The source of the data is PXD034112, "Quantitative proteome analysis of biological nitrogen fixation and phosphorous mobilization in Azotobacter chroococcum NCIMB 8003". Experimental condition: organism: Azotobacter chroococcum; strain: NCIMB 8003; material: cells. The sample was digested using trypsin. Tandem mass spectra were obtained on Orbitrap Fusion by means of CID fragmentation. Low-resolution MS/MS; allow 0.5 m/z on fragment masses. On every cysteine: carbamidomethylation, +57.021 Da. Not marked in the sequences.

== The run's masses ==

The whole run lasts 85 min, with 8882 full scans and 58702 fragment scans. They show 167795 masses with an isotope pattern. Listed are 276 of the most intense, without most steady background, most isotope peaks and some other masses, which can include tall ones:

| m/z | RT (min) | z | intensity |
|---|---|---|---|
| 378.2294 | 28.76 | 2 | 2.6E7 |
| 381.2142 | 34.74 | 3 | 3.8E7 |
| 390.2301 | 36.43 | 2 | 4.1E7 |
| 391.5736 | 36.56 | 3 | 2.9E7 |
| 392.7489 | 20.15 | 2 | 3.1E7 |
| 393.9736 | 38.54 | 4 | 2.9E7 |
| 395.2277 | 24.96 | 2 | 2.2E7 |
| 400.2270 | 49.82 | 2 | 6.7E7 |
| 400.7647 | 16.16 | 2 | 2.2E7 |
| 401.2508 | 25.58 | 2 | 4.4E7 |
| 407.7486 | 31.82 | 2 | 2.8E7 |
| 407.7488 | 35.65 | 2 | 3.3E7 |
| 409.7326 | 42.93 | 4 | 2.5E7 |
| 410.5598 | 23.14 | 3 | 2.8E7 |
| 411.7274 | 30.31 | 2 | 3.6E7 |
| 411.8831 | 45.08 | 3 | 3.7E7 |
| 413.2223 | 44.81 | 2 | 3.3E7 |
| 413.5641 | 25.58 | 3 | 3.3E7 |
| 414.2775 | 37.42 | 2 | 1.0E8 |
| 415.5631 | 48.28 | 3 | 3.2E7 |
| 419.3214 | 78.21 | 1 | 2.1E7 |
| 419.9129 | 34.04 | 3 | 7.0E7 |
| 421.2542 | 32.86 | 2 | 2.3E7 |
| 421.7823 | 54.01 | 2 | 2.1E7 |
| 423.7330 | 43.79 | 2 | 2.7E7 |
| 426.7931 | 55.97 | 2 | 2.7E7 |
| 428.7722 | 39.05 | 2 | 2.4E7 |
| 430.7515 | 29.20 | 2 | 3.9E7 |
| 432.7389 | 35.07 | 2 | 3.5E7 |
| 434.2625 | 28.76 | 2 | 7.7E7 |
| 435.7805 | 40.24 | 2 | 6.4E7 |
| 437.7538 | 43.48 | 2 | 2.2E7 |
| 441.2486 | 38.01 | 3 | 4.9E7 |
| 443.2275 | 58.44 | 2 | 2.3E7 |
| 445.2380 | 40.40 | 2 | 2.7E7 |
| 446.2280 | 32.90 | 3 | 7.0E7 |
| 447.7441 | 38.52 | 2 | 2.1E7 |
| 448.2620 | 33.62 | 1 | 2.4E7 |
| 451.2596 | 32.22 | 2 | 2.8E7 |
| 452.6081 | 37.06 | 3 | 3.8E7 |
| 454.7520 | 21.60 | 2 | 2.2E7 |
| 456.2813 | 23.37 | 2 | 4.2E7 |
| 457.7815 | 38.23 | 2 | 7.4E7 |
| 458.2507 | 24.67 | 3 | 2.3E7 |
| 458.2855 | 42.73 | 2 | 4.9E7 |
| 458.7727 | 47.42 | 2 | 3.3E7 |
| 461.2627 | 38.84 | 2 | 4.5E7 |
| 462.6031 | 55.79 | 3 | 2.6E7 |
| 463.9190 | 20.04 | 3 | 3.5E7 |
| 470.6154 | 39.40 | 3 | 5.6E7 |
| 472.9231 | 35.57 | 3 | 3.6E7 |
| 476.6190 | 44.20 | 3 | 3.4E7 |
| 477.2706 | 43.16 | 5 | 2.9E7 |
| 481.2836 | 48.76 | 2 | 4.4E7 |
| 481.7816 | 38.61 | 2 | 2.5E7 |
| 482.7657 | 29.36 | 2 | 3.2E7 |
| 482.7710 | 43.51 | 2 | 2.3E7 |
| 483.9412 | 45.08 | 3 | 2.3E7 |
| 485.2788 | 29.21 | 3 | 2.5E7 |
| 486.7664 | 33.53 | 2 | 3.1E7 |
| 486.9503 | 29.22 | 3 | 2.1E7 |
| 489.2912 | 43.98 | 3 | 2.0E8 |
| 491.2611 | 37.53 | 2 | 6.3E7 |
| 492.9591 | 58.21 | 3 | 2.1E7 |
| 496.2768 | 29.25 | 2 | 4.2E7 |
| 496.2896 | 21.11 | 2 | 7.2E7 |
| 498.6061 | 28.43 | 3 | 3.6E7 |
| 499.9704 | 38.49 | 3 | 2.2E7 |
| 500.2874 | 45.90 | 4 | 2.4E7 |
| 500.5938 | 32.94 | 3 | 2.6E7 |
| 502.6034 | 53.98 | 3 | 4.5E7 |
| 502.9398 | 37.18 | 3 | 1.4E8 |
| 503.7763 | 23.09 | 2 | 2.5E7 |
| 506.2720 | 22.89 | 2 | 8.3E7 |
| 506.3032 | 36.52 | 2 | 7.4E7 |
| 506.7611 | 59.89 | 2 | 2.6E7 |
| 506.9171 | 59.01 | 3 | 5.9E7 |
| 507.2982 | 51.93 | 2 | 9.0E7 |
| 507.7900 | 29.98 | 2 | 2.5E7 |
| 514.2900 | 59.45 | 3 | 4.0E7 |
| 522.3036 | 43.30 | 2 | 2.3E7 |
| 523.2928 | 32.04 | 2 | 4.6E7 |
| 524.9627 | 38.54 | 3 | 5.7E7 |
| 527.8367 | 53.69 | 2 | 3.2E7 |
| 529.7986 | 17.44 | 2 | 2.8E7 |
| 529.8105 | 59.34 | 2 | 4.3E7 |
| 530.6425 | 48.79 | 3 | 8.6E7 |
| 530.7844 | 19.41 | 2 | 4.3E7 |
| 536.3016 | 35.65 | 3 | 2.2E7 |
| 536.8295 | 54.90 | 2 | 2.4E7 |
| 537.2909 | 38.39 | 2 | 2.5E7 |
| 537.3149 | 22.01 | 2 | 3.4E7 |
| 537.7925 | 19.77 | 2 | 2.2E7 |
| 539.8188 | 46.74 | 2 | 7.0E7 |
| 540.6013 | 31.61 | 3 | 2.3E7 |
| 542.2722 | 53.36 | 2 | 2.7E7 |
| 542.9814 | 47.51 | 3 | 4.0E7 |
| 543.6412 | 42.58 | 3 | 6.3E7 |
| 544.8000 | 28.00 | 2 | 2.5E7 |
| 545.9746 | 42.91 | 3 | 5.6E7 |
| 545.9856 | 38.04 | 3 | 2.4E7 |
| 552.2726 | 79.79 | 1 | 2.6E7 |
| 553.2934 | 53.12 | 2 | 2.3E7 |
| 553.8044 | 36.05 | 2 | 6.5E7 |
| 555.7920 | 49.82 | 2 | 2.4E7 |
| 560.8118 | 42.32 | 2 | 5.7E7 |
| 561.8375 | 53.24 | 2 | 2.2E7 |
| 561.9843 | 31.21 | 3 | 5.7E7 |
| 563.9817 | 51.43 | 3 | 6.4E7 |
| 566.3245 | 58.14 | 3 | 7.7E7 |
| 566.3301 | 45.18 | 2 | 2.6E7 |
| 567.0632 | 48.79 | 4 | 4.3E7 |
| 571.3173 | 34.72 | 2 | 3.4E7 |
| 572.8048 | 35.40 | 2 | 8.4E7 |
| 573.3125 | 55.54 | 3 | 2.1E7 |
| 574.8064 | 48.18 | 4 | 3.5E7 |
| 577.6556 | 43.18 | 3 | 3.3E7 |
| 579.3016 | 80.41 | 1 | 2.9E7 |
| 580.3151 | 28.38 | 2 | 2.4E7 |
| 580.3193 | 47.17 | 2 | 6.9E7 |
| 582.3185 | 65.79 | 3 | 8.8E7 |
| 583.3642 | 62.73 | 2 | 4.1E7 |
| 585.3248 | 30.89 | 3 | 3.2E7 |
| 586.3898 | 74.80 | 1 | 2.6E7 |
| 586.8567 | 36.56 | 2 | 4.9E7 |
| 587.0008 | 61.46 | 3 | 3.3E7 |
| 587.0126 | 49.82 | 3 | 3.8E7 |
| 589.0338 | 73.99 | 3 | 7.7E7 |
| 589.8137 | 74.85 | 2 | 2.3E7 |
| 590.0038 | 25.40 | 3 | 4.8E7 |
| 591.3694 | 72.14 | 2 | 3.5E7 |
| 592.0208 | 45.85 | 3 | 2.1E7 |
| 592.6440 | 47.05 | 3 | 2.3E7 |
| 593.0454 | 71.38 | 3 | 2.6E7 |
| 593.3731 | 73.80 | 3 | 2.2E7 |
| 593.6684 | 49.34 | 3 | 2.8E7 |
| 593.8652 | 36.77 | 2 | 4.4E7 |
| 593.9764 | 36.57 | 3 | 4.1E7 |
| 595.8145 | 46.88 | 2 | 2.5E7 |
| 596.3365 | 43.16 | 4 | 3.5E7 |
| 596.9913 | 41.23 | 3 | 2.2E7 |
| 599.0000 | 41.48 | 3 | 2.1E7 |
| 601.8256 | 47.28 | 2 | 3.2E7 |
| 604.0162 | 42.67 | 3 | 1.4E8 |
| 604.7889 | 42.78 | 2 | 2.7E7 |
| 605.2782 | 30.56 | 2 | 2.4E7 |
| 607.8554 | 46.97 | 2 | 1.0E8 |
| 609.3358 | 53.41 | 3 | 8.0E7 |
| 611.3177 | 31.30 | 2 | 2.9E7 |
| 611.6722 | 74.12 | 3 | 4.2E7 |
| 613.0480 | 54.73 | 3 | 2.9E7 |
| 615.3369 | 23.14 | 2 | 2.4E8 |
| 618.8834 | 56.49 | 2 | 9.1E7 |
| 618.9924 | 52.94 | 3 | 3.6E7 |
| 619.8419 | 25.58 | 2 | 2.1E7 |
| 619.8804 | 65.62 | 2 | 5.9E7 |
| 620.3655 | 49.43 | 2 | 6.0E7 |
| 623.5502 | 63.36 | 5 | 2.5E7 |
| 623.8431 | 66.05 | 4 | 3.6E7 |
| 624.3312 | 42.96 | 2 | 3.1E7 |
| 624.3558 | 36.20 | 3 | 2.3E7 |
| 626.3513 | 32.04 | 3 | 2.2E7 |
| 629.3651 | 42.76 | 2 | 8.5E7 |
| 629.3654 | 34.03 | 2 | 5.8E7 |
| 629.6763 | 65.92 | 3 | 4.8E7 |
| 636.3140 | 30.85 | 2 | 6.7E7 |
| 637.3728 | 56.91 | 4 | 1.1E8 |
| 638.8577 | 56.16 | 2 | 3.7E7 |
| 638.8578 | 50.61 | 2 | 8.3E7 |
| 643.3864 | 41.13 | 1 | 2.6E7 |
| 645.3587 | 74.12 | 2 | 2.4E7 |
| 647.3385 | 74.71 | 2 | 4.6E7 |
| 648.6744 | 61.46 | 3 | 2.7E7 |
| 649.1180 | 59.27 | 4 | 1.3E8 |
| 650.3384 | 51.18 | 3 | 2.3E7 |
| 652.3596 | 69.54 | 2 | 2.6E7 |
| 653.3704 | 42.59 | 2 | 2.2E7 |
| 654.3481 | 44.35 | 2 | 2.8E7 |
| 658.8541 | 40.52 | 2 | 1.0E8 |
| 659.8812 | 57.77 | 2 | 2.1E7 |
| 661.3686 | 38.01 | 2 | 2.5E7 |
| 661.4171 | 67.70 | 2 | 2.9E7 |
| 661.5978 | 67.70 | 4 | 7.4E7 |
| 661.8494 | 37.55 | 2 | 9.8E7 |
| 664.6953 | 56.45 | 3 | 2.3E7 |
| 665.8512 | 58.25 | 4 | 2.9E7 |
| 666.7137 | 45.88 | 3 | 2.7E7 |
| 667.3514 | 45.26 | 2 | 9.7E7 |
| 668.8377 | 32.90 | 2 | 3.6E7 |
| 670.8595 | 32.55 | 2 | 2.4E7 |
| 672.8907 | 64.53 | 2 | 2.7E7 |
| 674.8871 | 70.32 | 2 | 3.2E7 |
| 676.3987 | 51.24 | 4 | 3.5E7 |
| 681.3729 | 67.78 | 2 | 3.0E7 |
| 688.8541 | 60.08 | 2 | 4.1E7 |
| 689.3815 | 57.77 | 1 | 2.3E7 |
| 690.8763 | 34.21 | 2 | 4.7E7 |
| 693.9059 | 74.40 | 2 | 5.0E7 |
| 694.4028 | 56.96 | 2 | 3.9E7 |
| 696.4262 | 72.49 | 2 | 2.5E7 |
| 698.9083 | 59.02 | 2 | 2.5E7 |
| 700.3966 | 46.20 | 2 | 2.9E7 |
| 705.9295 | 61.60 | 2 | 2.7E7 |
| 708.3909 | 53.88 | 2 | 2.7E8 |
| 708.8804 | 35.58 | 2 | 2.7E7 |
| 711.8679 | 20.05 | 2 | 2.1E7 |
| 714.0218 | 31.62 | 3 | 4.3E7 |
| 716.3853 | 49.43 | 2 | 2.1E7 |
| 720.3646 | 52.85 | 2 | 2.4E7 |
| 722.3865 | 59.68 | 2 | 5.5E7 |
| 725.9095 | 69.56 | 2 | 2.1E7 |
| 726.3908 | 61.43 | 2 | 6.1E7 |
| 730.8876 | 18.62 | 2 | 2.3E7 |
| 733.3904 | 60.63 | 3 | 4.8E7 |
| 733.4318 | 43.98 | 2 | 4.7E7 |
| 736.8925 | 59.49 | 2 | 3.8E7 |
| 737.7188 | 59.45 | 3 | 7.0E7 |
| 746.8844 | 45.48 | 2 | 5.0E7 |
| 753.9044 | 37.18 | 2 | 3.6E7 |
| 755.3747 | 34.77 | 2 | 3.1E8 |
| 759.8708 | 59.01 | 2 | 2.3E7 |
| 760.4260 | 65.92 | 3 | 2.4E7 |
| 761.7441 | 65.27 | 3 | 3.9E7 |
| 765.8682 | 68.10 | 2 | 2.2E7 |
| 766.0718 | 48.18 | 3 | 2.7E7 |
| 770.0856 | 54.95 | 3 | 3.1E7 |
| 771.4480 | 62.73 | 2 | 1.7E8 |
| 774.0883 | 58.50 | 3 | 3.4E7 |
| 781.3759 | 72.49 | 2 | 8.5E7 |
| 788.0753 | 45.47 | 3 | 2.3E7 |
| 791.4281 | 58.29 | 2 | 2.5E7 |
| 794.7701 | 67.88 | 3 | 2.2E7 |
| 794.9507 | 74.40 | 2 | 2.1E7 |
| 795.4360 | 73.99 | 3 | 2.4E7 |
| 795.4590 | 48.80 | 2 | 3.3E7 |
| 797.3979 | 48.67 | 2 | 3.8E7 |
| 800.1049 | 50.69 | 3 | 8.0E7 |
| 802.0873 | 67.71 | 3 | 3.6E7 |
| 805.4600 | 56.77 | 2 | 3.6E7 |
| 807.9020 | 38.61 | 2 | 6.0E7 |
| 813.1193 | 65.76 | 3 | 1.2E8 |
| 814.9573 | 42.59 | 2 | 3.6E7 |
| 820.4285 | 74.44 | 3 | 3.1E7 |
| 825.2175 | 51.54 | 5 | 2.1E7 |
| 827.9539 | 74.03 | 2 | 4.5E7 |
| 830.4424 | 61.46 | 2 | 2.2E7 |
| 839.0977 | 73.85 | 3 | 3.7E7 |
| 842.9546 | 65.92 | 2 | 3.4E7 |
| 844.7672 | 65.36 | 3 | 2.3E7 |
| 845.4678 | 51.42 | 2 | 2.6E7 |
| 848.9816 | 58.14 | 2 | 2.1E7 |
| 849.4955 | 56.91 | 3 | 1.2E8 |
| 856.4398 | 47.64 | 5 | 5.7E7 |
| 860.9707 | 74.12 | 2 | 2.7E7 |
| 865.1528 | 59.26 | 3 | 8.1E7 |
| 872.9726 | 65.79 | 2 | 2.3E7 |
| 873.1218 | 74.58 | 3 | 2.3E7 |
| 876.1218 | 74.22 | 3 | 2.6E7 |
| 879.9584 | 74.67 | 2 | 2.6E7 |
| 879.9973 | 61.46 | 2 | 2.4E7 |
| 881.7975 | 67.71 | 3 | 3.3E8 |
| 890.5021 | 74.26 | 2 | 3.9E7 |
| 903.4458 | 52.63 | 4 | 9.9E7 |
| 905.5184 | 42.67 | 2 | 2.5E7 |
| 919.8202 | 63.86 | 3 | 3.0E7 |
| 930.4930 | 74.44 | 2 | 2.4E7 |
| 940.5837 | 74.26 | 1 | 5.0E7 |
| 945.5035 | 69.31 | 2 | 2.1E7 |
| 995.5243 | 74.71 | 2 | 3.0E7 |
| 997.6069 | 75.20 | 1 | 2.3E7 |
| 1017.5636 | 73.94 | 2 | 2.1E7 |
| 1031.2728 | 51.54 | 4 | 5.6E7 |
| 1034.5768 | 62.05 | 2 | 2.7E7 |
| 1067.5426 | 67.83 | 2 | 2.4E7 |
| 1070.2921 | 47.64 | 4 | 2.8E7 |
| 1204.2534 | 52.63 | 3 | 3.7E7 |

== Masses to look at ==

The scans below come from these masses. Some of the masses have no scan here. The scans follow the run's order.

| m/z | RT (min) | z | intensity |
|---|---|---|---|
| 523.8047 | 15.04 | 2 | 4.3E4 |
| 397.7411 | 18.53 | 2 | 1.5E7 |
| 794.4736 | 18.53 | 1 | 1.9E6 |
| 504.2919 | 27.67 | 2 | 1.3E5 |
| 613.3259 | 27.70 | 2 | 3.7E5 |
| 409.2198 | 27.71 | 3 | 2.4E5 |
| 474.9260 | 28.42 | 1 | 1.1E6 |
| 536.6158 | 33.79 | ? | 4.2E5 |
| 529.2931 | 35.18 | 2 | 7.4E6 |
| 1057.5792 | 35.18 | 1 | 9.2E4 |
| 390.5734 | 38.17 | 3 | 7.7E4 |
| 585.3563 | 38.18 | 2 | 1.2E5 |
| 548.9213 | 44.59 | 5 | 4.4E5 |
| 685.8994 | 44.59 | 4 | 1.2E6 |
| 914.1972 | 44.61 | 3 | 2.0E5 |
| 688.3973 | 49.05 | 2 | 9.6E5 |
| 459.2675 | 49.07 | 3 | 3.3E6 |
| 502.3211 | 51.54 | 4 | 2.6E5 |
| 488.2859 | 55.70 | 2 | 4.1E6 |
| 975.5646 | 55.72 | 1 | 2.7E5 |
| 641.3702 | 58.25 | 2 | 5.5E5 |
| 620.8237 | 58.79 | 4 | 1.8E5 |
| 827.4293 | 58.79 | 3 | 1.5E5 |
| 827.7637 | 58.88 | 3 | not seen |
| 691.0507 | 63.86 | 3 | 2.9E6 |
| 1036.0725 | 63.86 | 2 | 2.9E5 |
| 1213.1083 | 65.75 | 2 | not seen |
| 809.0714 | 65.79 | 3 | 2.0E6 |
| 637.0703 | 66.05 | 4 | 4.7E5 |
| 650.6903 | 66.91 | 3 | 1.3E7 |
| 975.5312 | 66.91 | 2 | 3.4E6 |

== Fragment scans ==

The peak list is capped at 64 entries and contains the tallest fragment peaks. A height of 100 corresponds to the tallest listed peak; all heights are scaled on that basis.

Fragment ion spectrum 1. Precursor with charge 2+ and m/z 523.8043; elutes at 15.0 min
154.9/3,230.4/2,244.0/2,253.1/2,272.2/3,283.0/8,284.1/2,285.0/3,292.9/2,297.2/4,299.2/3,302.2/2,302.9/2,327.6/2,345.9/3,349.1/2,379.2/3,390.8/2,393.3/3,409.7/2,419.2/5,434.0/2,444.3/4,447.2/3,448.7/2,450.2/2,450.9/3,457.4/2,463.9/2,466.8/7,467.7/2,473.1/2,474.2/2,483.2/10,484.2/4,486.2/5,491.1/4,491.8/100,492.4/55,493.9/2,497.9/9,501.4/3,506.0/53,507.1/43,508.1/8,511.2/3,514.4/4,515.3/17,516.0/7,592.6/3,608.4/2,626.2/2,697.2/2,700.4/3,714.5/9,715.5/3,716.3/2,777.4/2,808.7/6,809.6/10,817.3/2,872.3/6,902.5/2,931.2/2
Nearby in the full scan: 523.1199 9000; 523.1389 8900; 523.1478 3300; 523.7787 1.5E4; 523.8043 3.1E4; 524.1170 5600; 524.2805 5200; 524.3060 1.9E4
Fragment annotation: -
Sequences that fit: unidentified

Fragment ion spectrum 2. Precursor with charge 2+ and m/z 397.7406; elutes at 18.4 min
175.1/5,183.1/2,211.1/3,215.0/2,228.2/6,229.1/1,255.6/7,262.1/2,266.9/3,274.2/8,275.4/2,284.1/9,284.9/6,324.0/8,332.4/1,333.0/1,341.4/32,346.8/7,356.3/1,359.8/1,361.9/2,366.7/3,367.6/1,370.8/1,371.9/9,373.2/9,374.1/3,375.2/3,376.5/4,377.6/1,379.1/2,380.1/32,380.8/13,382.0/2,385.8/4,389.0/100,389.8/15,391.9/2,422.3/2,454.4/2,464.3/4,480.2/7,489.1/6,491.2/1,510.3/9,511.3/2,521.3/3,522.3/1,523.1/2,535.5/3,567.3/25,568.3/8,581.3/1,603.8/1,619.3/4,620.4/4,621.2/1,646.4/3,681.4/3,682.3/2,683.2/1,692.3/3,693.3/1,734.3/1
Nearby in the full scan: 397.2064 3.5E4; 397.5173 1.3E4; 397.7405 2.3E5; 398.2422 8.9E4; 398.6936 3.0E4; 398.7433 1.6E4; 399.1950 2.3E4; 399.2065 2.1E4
Fragment annotation: 175.1 is y1+ | 211.1 is b2-NH3+ | 228.2 is b2+ | 274.2 is y2+ | 284.1 is y5++ | 341.4 is y6++ | 373.2 is y3+ | 389.0 is precursor-H2O++ | 510.3 is y4+ | 511.3 is y4+ M+1 | 521.3 is b5+ | 522.3 is b5+ M+1 | 567.3 is y5+ | 568.3 is y5+ M+1 | 681.4 is y6+
Sequences that fit:
  LNGHVVR, firm, 99%

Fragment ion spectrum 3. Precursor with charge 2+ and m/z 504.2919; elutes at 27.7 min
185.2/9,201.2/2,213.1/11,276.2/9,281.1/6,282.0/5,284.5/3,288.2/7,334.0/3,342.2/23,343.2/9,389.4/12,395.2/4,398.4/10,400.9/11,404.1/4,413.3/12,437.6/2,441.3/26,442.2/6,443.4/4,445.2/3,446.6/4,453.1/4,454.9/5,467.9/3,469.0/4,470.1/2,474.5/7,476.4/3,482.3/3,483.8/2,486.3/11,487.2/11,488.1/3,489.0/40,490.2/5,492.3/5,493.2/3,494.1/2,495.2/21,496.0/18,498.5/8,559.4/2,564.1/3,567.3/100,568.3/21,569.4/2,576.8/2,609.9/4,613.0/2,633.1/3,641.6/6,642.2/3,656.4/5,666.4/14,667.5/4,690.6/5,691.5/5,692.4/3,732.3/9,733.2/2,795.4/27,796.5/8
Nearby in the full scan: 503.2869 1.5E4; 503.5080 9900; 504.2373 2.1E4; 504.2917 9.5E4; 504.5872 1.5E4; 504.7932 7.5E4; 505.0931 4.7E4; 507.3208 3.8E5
Fragment annotation: 185.2 is a2+ | 213.1 is b2+ | 276.2 is y2+ | 342.2 is b3+ | 389.4 is y7-H2O++ | 395.2 is y3-H2O+ | 398.4 is y7++ | 413.3 is y3+ | 441.3 is b4+ | 442.2 is b4+ M+1 | 495.2 is precursor-H2O++ | 567.3 is y5+ | 568.3 is y5+ M+1 | 666.4 is y6+ | 667.5 is y6+ M+1 | 732.3 is b7+ | 733.2 is b7+ M+1 | 795.4 is y7+ | 796.5 is y7+ M+1
Sequences that fit:
  VLEVPGHTR, firm, 99%

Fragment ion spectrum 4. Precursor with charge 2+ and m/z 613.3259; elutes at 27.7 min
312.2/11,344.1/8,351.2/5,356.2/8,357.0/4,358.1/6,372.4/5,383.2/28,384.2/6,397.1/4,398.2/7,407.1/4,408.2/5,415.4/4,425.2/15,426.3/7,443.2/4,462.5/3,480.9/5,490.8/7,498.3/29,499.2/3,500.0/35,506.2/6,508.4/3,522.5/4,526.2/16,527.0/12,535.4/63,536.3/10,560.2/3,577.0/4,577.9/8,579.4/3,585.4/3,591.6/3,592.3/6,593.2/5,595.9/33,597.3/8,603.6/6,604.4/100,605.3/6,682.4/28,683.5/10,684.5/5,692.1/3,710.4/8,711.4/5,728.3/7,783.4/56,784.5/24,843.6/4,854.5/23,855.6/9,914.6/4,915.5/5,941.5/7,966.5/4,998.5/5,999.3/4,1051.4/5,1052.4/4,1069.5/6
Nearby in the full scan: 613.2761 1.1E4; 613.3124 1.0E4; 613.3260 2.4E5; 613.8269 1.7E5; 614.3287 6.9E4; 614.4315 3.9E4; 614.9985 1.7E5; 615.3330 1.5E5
Fragment annotation: 312.2 is y2+ | 344.1 is a5+ | 383.2 is y3+ | 384.2 is y3+ M+1 | 425.2 is b6-H2O+ | 443.2 is b6+ | 498.3 is y4+ | 499.2 is y4+ M+1 | 500.0 is y10++ | 535.4 is y11++ | 597.3 is b8-H2O+ | 604.4 is precursor-H2O++ | 682.4 is y6+ | 683.5 is y6+ M+1 | 710.4 is b9-H2O+ | 728.3 is b9+ | 783.4 is y7+ | 784.5 is y7+ M+1 | 843.6 is b10+ | 854.5 is y8+ | 855.6 is y8+ M+1 | 914.6 is b11+ | 941.5 is y9+ | 998.5 is y10+ | 1051.4 is b12+ | 1069.5 is y11+
Sequences that fit:
  GVAGSATALDAHR, firm, 99%

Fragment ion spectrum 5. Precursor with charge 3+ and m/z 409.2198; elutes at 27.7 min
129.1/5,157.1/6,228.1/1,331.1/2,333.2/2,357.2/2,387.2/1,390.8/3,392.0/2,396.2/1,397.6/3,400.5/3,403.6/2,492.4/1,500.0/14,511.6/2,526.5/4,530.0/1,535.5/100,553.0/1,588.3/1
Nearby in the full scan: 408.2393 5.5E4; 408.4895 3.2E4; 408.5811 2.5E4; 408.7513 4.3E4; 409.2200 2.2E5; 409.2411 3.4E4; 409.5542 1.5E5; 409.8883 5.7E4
Fragment annotation: 129.1 is a2+ | 500.0 is y10++ | 535.5 is y11++
Sequences that fit:
  GVAGSATALDAHR, good, 90%

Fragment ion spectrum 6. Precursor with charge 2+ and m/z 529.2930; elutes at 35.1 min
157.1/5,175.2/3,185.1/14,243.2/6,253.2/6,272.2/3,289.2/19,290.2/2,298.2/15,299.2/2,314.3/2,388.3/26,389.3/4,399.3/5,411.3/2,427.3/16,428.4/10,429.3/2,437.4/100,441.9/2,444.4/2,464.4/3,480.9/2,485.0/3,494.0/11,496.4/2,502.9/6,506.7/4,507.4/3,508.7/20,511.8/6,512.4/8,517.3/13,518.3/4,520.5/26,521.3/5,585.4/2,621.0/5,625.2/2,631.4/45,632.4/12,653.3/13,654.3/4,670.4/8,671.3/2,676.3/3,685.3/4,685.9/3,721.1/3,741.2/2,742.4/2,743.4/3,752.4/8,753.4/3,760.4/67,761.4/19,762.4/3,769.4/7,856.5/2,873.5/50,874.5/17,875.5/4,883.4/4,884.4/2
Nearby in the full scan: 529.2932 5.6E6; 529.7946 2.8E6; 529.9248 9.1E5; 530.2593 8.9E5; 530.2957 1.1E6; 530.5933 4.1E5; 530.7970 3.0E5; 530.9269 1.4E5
Fragment annotation: 175.2 is y1+ | 185.1 is b2+ | 272.2 is y2-NH3+ | 289.2 is y2+ | 298.2 is b3+ | 388.3 is y3+ | 389.3 is y3+ M+1 | 399.3 is a4+ | 427.3 is b4+ | 437.4 is y7++ | 494.0 is y8++ | 517.3 is y4+ | 518.3 is y4+ M+1 | 520.5 is precursor-H2O++ | 631.4 is y5+ | 632.4 is y5+ M+1 | 653.3 is b6-NH3+ | 654.3 is b6-NH3+ M+1 | 670.4 is b6+ | 671.3 is b6+ M+1 | 742.4 is y6-H2O+ | 743.4 is y6-NH3+ | 752.4 is b7-NH3+ | 753.4 is b7-NH3+ M+1 | 760.4 is y6+ | 761.4 is y6+ M+1 | 769.4 is b7+ | 856.5 is y7-NH3+ | 873.5 is y7+ | 874.5 is y7+ M+1 | 883.4 is b8+ | 884.4 is b8+ M+1
Sequences that fit:
  ALIENEVNR, firm, 99%

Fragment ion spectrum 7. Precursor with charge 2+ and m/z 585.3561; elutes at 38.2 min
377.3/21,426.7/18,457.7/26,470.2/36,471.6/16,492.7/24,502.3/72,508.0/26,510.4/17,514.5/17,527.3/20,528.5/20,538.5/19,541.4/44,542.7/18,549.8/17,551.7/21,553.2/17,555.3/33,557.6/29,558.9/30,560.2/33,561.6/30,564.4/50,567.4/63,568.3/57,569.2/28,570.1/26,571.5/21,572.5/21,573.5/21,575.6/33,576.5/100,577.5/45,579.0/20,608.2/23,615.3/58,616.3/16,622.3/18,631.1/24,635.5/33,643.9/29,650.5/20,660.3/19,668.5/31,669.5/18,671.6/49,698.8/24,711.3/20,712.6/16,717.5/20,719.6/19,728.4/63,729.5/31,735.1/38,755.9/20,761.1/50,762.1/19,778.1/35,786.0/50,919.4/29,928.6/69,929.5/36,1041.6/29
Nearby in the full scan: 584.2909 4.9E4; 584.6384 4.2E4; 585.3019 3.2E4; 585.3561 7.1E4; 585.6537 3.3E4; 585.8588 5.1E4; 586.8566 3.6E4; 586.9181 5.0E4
Fragment annotation: 502.3 is y4+ | 555.3 is b5+ | 576.5 is precursor-H2O++ | 615.3 is y5+ | 616.3 is y5+ M+1 | 650.5 is b6-H2O+ | 668.5 is b6+ | 669.5 is b6+ M+1 | 728.4 is y6+ | 729.5 is y6+ M+1 | 928.6 is y8+ | 929.5 is y8+ M+1 | 1041.6 is y9+
Sequences that fit:
  KIAEILPTER, firm, 99%

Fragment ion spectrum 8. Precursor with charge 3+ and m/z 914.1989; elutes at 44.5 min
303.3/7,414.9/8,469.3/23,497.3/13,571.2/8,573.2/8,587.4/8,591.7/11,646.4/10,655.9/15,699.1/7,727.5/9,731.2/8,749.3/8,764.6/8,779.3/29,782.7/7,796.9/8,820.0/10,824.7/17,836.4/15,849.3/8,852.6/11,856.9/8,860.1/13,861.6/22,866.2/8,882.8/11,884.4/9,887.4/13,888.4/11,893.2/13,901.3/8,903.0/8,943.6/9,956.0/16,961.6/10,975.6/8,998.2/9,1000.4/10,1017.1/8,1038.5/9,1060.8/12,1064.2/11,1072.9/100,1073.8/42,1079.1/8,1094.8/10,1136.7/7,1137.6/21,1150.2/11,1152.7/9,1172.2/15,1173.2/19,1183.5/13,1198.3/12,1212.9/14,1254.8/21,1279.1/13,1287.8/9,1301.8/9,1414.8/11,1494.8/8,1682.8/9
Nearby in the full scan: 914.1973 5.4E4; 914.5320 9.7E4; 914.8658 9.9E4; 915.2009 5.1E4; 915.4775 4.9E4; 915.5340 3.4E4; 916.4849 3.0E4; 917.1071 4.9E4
Fragment annotation: 469.3 is b5+ | 779.3 is b15++ | 824.7 is y14++ | 943.6 is b18-H2O++ | 1017.1 is b19++ | 1072.9 is y19++ | 1136.7 is y20++ | 1172.2 is y21++
Sequences that fit:
  GQVLAKPGTIKPHTKFEAEVYVLSK, good, 90%

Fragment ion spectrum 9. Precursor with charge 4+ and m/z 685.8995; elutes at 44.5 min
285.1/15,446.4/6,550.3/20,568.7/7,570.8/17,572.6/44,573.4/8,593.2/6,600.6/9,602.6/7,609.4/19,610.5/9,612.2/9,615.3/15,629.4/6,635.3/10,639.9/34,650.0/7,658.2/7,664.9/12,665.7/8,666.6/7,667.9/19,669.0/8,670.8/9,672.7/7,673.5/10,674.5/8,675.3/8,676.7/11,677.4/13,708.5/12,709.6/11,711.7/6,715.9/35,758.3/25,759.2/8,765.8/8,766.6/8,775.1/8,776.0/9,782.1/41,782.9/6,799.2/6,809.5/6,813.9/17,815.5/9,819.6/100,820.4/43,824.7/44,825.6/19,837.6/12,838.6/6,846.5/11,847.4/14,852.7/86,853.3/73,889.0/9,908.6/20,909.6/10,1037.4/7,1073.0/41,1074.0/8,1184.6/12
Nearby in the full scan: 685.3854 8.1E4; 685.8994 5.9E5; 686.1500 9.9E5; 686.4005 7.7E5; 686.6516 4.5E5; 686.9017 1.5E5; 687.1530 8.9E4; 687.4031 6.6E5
Fragment annotation: 285.1 is b3+ | 446.4 is y4+ | 550.3 is y14+++ | 609.4 is y5+ | 610.5 is y5+ M+1 | 708.5 is y6+ | 715.9 is y19+++ | 758.3 is y20+++ | 776.0 is y13++ | 782.1 is y21+++ | 815.5 is y14-H2O++ | 819.6 is y22+++ | 824.7 is y14++ | 837.6 is y7+ | 838.6 is y7+ M+1 | 908.6 is y8+ | 909.6 is y8+ M+1 | 1037.4 is y9+ | 1073.0 is y19++ | 1184.6 is y10+
Sequences that fit:
  GQVLAKPGTIKPHTKFEAEVYVLSK, good, 85%
  GQVLVKPGSVKPHTKFEAEVYVLSK, speculative, 15%
The fragments do not clearly separate these candidates.

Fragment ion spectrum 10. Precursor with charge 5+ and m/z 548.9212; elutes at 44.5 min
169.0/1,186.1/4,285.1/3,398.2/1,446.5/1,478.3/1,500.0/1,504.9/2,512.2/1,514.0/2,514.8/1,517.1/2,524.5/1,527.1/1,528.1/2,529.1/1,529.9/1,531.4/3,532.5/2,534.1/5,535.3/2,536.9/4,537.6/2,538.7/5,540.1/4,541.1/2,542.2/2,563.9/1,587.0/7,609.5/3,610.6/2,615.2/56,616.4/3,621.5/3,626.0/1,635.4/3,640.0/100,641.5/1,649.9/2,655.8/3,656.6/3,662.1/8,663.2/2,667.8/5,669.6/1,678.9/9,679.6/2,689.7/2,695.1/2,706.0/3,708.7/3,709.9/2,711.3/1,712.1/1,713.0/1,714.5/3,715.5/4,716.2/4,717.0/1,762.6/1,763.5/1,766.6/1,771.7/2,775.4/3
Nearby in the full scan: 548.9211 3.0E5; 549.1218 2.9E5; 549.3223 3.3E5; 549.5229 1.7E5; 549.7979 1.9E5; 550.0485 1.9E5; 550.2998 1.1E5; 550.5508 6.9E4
Fragment annotation: 186.1 is b2+ | 285.1 is b3+ | 609.5 is y5+ | 708.7 is y6+
Sequences that fit:
  GQVLAKPGTIKPHTKFEAEVYVLSK, tentative, 45%
  GQVLVKPGSVKPHTKFEAEVYVLSK, tentative, 45%
The fragments do not clearly separate these candidates.

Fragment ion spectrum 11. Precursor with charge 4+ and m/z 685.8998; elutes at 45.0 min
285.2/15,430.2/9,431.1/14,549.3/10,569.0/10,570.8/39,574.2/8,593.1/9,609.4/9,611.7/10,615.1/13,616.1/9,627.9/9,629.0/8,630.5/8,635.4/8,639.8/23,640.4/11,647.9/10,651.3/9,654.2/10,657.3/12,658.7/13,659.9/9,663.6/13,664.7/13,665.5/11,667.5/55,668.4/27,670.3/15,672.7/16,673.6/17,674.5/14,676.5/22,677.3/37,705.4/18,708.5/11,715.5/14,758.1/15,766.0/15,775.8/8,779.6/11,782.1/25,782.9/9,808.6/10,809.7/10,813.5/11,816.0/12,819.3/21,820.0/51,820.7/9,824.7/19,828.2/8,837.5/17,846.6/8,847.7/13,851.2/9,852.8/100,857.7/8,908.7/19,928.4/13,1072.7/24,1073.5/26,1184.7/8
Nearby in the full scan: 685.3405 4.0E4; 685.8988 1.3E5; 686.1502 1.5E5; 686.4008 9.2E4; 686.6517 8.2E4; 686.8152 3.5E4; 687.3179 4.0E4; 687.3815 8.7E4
The same precursor as scan 9. Recurring here: that scan's y6+, y7+, y8+, y10+, y14++, y19++, y21+++ and y22+++.
Fragment annotation: 285.2 is b3+ | 593.1 is y10++ or y15+++ | 609.4 is y5+ | 664.7 is b13++ | 676.5 is b7-H2O+ | 677.3 is y18-H2O+++ or b7-NH3+ | 708.5 is y6+ | 782.1 is y21+++ | 820.0 is y22+++ | 824.7 is y14++ | 837.5 is y7+ | 908.7 is y8+ | 1072.7 is y19++ | 1184.7 is y10+
Sequences that fit:
  GQVLAKPGTIKPHTKFEAEVYVLSK, fair, 70%
  GQVLVKPGSVKPHTKFEAEVYVLSK, speculative, 25%
The fragments do not clearly separate these candidates.

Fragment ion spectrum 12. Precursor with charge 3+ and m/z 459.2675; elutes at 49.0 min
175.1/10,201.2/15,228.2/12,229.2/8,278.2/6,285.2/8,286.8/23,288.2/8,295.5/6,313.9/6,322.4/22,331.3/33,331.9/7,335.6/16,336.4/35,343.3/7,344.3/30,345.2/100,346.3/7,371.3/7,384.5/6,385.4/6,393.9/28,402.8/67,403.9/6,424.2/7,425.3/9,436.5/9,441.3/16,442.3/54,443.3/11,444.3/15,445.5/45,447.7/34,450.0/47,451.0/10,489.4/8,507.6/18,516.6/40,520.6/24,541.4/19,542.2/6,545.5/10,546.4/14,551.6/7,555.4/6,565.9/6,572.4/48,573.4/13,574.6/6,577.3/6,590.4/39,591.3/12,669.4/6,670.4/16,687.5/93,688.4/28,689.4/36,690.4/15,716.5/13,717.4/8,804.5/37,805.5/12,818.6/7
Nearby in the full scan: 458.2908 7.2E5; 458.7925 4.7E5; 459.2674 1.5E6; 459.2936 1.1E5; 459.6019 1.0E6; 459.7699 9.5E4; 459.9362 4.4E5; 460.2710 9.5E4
Fragment annotation: 175.1 is y1+ | 228.2 is b2+ | 285.2 is b3+ | 286.8 is y5++ or b6-H2O++ | 288.2 is y2+ | 336.4 is b7-H2O++ | 344.3 is y6++ | 345.2 is y3+ | 393.9 is y7++ or b8-H2O++ | 402.8 is b8++ | 441.3 is y4-H2O+ | 442.3 is y4-NH3+ | 443.3 is y4-NH3+ M+1 | 444.3 is y8++ | 489.4 is b5+ | 507.6 is b10-H2O++ | 516.6 is b10++ | 546.4 is y10++ | 555.4 is y5-NH3+ | 565.9 is y11-H2O++ | 572.4 is y5+ | 573.4 is y5+ M+1 | 590.4 is b6+ | 591.3 is b6+ M+1 | 669.4 is y6-H2O+ | 670.4 is y6-NH3+ | 687.5 is y6+ | 688.4 is y6+ M+1 | 689.4 is b7+ | 690.4 is b7+ M+1 | 804.5 is b8+ | 805.5 is b8+ M+1
Sequences that fit:
  VKGGFTVDINGIR, firm, 99%

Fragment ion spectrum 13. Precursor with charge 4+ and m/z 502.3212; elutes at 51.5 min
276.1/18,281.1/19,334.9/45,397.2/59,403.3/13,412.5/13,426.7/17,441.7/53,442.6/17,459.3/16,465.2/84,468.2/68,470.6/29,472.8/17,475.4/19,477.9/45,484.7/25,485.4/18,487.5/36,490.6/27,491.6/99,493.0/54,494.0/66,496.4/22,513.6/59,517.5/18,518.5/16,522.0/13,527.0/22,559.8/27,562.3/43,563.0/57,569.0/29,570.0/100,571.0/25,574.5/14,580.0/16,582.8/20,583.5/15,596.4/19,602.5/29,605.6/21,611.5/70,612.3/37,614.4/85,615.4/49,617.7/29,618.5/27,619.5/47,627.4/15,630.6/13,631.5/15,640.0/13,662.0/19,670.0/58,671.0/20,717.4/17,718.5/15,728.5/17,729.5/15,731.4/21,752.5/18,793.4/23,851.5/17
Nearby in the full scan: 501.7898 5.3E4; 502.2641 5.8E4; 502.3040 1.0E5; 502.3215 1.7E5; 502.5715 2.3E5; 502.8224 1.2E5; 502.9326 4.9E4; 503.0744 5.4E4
Fragment annotation: 334.9 is b5++ | 465.2 is b12+++ | 477.9 is y8++ | 491.6 is b8++ | 513.6 is y9++ | 527.0 is b9++ | 562.3 is b10++ | 570.0 is y10++ | 611.5 is b16+++ | 614.4 is y5+ | 670.0 is y12++ | 752.5 is b6-NH3+ or y6-H2O+ | 851.5 is b7-NH3+
Sequences that fit:
  IRRIETVLAAIRPTLQR, firm, 99%

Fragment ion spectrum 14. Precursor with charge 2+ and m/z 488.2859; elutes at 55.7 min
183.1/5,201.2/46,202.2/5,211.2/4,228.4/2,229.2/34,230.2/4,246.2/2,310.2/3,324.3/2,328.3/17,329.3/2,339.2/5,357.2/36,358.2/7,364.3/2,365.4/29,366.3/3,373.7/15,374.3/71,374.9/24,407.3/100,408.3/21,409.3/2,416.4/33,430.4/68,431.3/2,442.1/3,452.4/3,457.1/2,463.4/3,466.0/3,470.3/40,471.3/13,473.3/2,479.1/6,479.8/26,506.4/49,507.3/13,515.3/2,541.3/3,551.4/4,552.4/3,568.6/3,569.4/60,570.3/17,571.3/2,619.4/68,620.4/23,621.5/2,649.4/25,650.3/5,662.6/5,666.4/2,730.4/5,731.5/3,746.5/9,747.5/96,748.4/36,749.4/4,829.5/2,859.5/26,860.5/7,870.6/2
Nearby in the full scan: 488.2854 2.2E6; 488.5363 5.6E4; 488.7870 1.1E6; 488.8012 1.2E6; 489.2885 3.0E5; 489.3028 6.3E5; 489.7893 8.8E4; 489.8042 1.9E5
Fragment annotation: 201.2 is a2+ | 211.2 is b2-H2O+ | 229.2 is b2+ | 310.2 is y2+ | 339.2 is b3-H2O+ | 357.2 is b3+ | 358.2 is b3+ M+1 | 374.3 is y6++ | 407.3 is y3+ | 408.3 is y3+ M+1 | 452.4 is b4-H2O+ | 470.3 is b4+ | 471.3 is b4+ M+1 | 506.4 is y4+ | 507.3 is y4+ M+1 | 541.3 is a5+ | 551.4 is b5-H2O+ | 569.4 is b5+ | 570.3 is b5+ M+1 | 619.4 is y5+ | 620.4 is y5+ M+1 | 649.4 is b6-NH3+ | 650.3 is b6-NH3+ M+1 | 666.4 is b6+ | 730.4 is y6-NH3+ | 731.5 is y6-NH3+ M+1 | 747.5 is y6+ | 748.4 is y6+ M+1 | 829.5 is b7+
Sequences that fit:
  DIQLVPYK, firm, 99%

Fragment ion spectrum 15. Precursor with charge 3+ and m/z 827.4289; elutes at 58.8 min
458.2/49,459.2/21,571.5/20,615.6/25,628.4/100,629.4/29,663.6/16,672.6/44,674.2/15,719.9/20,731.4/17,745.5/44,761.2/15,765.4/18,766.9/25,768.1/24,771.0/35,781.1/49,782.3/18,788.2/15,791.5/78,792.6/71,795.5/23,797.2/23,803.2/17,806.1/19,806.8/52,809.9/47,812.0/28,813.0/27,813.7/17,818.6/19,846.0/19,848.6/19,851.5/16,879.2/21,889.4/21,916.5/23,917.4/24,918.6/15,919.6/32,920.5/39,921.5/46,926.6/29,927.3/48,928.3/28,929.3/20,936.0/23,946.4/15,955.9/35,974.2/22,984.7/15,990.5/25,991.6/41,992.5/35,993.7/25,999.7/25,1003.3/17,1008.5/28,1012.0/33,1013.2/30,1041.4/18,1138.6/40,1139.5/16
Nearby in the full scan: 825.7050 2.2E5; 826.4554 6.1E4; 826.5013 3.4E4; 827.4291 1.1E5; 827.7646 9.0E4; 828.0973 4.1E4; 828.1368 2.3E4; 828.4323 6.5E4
Fragment annotation: 458.2 is y4+ | 459.2 is y4+ M+1 | 571.5 is y5+ | 615.6 is b10++ | 628.4 is y6+ | 629.4 is y6+ M+1 | 745.5 is b12++ | 781.1 is b13++ | 791.5 is y7+ | 916.5 is b7+ | 920.5 is y8+ | 927.3 is b15++ | 955.9 is b16++ | 991.6 is y9+ | 1012.0 is b17++ | 1138.6 is y10+ | 1139.5 is y10+ M+1
Sequences that fit:
  MNLHEYQGKQLFAEYGLPVSR, firm, 99%

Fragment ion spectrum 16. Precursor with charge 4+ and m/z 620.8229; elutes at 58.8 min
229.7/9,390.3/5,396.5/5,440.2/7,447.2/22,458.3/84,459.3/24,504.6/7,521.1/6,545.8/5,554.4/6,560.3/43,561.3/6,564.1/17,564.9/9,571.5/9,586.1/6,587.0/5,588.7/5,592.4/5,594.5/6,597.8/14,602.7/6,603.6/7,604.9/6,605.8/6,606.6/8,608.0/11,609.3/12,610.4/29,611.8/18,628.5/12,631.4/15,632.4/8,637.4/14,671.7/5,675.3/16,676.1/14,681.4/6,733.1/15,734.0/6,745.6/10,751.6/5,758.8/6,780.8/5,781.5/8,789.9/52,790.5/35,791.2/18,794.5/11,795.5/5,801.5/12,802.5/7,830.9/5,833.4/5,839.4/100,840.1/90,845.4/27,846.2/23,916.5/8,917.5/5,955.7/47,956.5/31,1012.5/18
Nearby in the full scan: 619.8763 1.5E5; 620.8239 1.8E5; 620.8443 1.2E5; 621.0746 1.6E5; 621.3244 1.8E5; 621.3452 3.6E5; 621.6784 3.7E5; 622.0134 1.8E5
The same neutral mass as scan 15, at another charge and at about the same time. Recurring here: that scan's b7+, b16++, b17++, y4+, y5+, y6+ and y7+.
Fragment annotation: 229.7 is y4++ | 440.2 is y4-H2O+ | 458.3 is y4+ | 459.3 is y4+ M+1 | 564.1 is b14+++ | 571.5 is y5+ | 610.4 is y6-H2O+ | 628.5 is y6+ | 637.4 is b16+++ | 675.3 is b17+++ | 745.6 is b12++ or y13-H2O++ | 791.2 is y7+ | 845.4 is b14++ | 916.5 is b7+ | 917.5 is b7+ M+1 | 955.7 is b16++ | 1012.5 is b17++
Sequences that fit:
  MNLHEYQGKQLFAEYGLPVSR, good, 90%

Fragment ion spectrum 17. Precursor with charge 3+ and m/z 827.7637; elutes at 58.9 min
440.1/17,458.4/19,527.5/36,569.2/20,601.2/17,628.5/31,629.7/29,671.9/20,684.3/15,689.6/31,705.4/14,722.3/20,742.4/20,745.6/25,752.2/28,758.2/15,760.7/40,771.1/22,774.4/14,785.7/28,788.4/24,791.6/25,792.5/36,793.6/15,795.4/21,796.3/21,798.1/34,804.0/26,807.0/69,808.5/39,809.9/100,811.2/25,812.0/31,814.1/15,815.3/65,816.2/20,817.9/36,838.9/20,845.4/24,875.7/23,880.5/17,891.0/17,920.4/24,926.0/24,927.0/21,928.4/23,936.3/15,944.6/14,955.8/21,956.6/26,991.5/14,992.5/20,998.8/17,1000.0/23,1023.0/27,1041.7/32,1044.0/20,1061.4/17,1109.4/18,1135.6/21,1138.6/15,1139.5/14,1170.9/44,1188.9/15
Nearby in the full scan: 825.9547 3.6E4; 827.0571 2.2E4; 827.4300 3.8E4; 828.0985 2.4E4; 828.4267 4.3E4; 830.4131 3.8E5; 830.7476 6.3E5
Fragment annotation: 458.4 is y4+ | 628.5 is y6+ | 671.9 is b11++ | 745.6 is b12++ or y13-H2O++ | 788.4 is b6+ | 791.6 is y7+ | 845.4 is b14++ | 920.4 is y8+ | 955.8 is b16++ | 991.5 is y9+ | 1138.6 is y10+
Sequences that fit:
  MNLHEYQGKQLFAEYGLPVSR via the M+1 peak, firm, 99%

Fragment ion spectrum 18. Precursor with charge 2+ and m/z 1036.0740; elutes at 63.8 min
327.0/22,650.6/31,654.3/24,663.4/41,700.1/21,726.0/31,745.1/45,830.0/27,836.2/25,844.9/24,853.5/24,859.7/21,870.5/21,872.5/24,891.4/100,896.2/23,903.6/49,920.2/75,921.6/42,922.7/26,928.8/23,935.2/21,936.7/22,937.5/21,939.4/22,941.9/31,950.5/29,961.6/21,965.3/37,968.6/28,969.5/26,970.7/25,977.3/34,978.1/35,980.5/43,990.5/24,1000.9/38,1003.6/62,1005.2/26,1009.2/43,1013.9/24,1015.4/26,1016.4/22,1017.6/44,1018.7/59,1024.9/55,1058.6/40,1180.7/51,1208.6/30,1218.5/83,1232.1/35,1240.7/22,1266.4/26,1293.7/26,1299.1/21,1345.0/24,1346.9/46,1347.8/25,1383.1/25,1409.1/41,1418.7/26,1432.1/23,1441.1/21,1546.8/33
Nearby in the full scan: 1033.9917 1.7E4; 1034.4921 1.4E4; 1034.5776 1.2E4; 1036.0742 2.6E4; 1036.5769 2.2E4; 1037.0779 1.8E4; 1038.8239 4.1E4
Fragment annotation: 654.3 is b7+ | 663.4 is y6+ | 844.9 is y16++ | 853.5 is b9+ | 891.4 is y8+ | 950.5 is b10-H2O+ | 968.6 is b10+ | 990.5 is y9+ | 1180.7 is b12+ | 1218.5 is y11+ | 1293.7 is b13+ | 1346.9 is y12+ | 1347.8 is y12+ M+1 | 1546.8 is y14+
Sequences that fit:
  VLIGAAEAKDLVLDCAGVEK, firm, 99%

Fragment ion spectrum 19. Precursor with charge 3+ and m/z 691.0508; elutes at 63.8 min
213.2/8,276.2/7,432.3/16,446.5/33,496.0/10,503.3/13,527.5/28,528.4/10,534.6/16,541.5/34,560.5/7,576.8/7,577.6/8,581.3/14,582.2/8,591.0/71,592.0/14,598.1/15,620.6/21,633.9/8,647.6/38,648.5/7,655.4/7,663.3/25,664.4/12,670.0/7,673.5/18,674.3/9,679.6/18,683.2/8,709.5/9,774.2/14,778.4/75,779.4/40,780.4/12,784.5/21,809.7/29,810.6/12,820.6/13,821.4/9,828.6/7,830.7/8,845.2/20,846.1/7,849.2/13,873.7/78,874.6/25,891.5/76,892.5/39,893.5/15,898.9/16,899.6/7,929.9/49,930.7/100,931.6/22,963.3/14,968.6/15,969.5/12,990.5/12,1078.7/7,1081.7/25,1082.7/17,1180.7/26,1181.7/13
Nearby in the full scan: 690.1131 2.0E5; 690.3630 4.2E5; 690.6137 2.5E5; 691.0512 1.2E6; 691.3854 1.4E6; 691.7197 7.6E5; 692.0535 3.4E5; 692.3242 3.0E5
The same neutral mass as scan 18, in a different charge state and at about the same time. The peaks in common include that scan's b10+, b12+, y6+, y8+, y9+ and y16++.
Fragment annotation: 213.2 is b2+ | 276.2 is y2+ | 432.3 is y4+ | 446.5 is y8++ | 496.0 is y9++ | 503.3 is y5+ | 541.5 is b11++ | 591.0 is b12++ | 620.6 is y18+++ | 647.6 is b13++ | 663.3 is y6+ | 664.4 is y6+ M+1 | 709.5 is y13++ | 774.2 is y14++ | 778.4 is y7+ | 779.4 is y7+ M+1 | 809.7 is y15++ | 820.6 is b16++ | 845.2 is y16++ | 849.2 is b17++ | 873.7 is y17++ | 891.5 is y8+ | 892.5 is y8+ M+1 | 898.9 is b18++ | 929.9 is y18++ | 963.3 is b19++ | 968.6 is b10+ | 969.5 is b10+ M+1 | 990.5 is y9+ | 1081.7 is b11+ | 1082.7 is b11+ M+1 | 1180.7 is b12+ | 1181.7 is b12+ M+1
Sequences that fit:
  VLIGAAEAKDLVLDCAGVEK, firm, 99%

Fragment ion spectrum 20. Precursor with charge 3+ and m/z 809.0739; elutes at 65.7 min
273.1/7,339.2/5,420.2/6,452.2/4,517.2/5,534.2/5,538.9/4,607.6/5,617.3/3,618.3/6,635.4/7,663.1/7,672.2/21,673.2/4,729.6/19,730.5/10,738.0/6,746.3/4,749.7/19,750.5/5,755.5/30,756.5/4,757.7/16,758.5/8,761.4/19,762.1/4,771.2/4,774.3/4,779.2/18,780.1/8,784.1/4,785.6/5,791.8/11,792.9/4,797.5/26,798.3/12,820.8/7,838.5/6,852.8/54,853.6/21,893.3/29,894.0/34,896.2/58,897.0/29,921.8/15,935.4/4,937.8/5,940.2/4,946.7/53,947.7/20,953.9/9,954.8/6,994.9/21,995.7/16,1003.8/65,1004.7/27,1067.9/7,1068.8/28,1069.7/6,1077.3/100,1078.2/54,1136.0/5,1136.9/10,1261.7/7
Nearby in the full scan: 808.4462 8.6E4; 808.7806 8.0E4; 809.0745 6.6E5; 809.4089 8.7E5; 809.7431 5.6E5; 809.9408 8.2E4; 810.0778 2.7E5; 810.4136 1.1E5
Fragment annotation: 273.1 is b3+ | 420.2 is b4+ | 517.2 is b5-NH3+ | 534.2 is b5+ | 538.9 is y9++ | 607.6 is y10++ | 617.3 is b6-H2O+ | 618.3 is b6-NH3+ | 635.4 is b6+ | 672.2 is y11++ | 729.6 is y12++ | 761.4 is y19+++ | 779.2 is y13++ | 852.8 is y14++ | 896.2 is y15++ | 946.7 is y16++ | 1003.8 is y17++ | 1077.3 is y18++
Sequences that fit:
  SGQFNTSFVDEHPELLNYSIK, firm, 99%

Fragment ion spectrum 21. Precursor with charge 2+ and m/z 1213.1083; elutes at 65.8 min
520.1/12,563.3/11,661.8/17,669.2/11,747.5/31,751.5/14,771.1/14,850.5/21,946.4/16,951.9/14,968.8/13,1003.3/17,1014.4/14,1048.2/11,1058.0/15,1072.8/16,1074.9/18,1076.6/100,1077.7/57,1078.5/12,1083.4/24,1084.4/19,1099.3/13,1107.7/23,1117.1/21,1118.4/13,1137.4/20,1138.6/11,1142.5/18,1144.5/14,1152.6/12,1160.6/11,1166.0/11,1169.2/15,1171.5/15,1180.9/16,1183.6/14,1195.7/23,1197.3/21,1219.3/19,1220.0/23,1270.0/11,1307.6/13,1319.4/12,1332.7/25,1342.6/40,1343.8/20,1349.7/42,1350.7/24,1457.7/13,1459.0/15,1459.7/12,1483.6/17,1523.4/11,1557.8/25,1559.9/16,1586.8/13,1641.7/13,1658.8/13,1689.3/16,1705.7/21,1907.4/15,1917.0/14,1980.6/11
Fragment annotation: 850.5 is y7+ | 946.4 is y16++ | 1076.6 is y9+ | 1077.7 is y9+ M+1 | 1083.4 is b10+ | 1084.4 is b10+ M+1 | 1332.7 is b12-NH3+ | 1342.6 is y11+ | 1343.8 is y11+ M+1 | 1349.7 is b12+ | 1350.7 is b12+ M+1 | 1457.7 is y12+
Sequences that fit:
  SGQFNTSFVDEHPELLNYSIK, good, 90%

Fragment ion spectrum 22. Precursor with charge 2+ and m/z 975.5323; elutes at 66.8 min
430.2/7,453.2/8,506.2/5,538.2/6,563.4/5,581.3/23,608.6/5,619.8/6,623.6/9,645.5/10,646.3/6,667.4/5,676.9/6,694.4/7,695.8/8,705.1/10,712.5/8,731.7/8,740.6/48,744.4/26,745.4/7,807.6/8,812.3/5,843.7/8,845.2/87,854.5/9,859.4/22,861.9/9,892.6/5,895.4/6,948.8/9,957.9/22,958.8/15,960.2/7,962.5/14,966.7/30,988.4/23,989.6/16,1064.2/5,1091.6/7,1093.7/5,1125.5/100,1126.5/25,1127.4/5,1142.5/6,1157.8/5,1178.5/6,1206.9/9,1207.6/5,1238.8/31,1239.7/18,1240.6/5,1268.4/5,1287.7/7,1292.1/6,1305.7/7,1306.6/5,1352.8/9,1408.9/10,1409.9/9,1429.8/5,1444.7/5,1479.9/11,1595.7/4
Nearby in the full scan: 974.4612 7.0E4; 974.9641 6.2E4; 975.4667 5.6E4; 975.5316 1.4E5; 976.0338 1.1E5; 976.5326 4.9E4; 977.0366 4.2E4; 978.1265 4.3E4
Fragment annotation: 430.2 is y4+ | 453.2 is b4-H2O+ | 563.4 is y10++ | 581.3 is b6-H2O+ | 645.5 is y6+ | 694.4 is b7-H2O+ | 705.1 is y13++ | 712.5 is b7+ | 731.7 is y14-H2O++ | 740.6 is y14++ | 744.4 is y7+ | 745.4 is y7+ M+1 | 807.6 is b8-H2O+ | 854.5 is y16++ | 859.4 is y8+ | 962.5 is b9+ | 966.7 is precursor-H2O++ | 988.4 is y9+ | 1091.6 is b10+ | 1125.5 is y10+ | 1126.5 is y10+ M+1 | 1206.9 is b11+ | 1238.8 is y11+ | 1239.7 is y11+ M+1 | 1287.7 is b12-H2O+ | 1305.7 is b12+ | 1306.6 is b12+ M+1 | 1408.9 is y13+ | 1409.9 is y13+ M+1 | 1479.9 is y14+
Sequences that fit:
  ELLDAGLLHEDVNTVVGR, tentative, 50%
  ELIDAGLLHEDVNTVVGR, tentative, 50%
These differ only by I and L, which have the same mass.

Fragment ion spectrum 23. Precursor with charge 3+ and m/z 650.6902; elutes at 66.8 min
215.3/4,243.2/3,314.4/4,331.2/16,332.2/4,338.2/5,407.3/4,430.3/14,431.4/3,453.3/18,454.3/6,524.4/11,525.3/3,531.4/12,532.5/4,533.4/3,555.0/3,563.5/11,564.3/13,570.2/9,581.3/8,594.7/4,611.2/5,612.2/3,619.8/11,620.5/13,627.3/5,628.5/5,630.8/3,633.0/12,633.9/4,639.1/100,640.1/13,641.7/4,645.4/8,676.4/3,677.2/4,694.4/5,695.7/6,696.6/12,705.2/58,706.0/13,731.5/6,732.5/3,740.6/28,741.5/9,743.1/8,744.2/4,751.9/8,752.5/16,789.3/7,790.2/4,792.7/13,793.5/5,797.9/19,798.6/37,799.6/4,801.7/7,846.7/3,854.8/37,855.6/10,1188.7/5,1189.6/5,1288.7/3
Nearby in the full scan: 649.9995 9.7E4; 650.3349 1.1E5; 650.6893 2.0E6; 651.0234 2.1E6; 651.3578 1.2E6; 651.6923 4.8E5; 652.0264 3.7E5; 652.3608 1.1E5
Fragment annotation: 243.2 is b2+ | 331.2 is y3+ | 338.2 is b3-H2O+ | 430.3 is y4+ | 431.4 is y4+ M+1 | 453.3 is b4-H2O+ | 454.3 is b4-H2O+ M+1 | 524.4 is b5-H2O+ | 525.3 is b5-H2O+ M+1 | 531.4 is y5+ | 532.5 is y5+ M+1 | 563.5 is y10++ | 564.3 is y16-H2O+++ or y16-NH3+++ | 570.2 is y16+++ | 581.3 is b6-H2O+ | 619.8 is y11++ | 627.3 is y6-H2O+ | 628.5 is y6-NH3+ | 645.4 is y6+ | 676.4 is y12++ | 694.4 is b7-H2O+ | 705.2 is y13++ | 740.6 is y14++ | 797.9 is y15++ | 854.8 is y16++ | 1188.7 is b11-H2O+
Sequences that fit:
  ELLDAGLLHEDVNTVVGR, tentative, 50%
  ELIDAGLLHEDVNTVVGR, tentative, 50%
These differ only by I and L, which have the same mass.

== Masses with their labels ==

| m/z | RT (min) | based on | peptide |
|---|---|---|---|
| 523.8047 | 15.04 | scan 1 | unlabelled |
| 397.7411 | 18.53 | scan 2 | LNGHVVR |
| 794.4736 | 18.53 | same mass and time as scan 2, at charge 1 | LNGHVVR |
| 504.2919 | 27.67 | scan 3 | VLEVPGHTR |
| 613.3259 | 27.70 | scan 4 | GVAGSATALDAHR |
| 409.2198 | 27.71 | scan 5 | GVAGSATALDAHR |
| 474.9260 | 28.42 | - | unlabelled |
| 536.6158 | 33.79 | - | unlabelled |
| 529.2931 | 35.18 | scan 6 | ALIENEVNR |
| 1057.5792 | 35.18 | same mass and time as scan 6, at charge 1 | ALIENEVNR |
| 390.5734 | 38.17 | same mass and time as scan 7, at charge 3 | KIAEILPTER |
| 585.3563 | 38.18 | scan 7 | KIAEILPTER |
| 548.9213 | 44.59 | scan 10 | GQVLAKPGTIKPHTKFEAEVYVLSK (only a guess) |
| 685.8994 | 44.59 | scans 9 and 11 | GQVLAKPGTIKPHTKFEAEVYVLSK |
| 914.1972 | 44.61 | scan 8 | GQVLAKPGTIKPHTKFEAEVYVLSK |
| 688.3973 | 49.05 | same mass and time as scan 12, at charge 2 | VKGGFTVDINGIR |
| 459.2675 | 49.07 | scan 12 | VKGGFTVDINGIR |
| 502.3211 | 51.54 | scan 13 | IRRIETVLAAIRPTLQR |
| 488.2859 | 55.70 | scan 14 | DIQLVPYK |
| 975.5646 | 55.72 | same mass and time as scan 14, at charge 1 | DIQLVPYK |
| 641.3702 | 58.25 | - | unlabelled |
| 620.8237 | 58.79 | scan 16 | MNLHEYQGKQLFAEYGLPVSR |
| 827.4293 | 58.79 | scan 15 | MNLHEYQGKQLFAEYGLPVSR |
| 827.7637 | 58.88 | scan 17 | MNLHEYQGKQLFAEYGLPVSR via the M+1 peak |
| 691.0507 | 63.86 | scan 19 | VLIGAAEAKDLVLDCAGVEK |
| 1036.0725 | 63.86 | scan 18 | VLIGAAEAKDLVLDCAGVEK |
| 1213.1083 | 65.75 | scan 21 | SGQFNTSFVDEHPELLNYSIK |
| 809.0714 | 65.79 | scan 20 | SGQFNTSFVDEHPELLNYSIK |
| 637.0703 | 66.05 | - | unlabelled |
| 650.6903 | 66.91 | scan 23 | ELLDAGLLHEDVNTVVGR (I or L uncertain) |
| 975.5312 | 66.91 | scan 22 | ELLDAGLLHEDVNTVVGR (I or L uncertain) |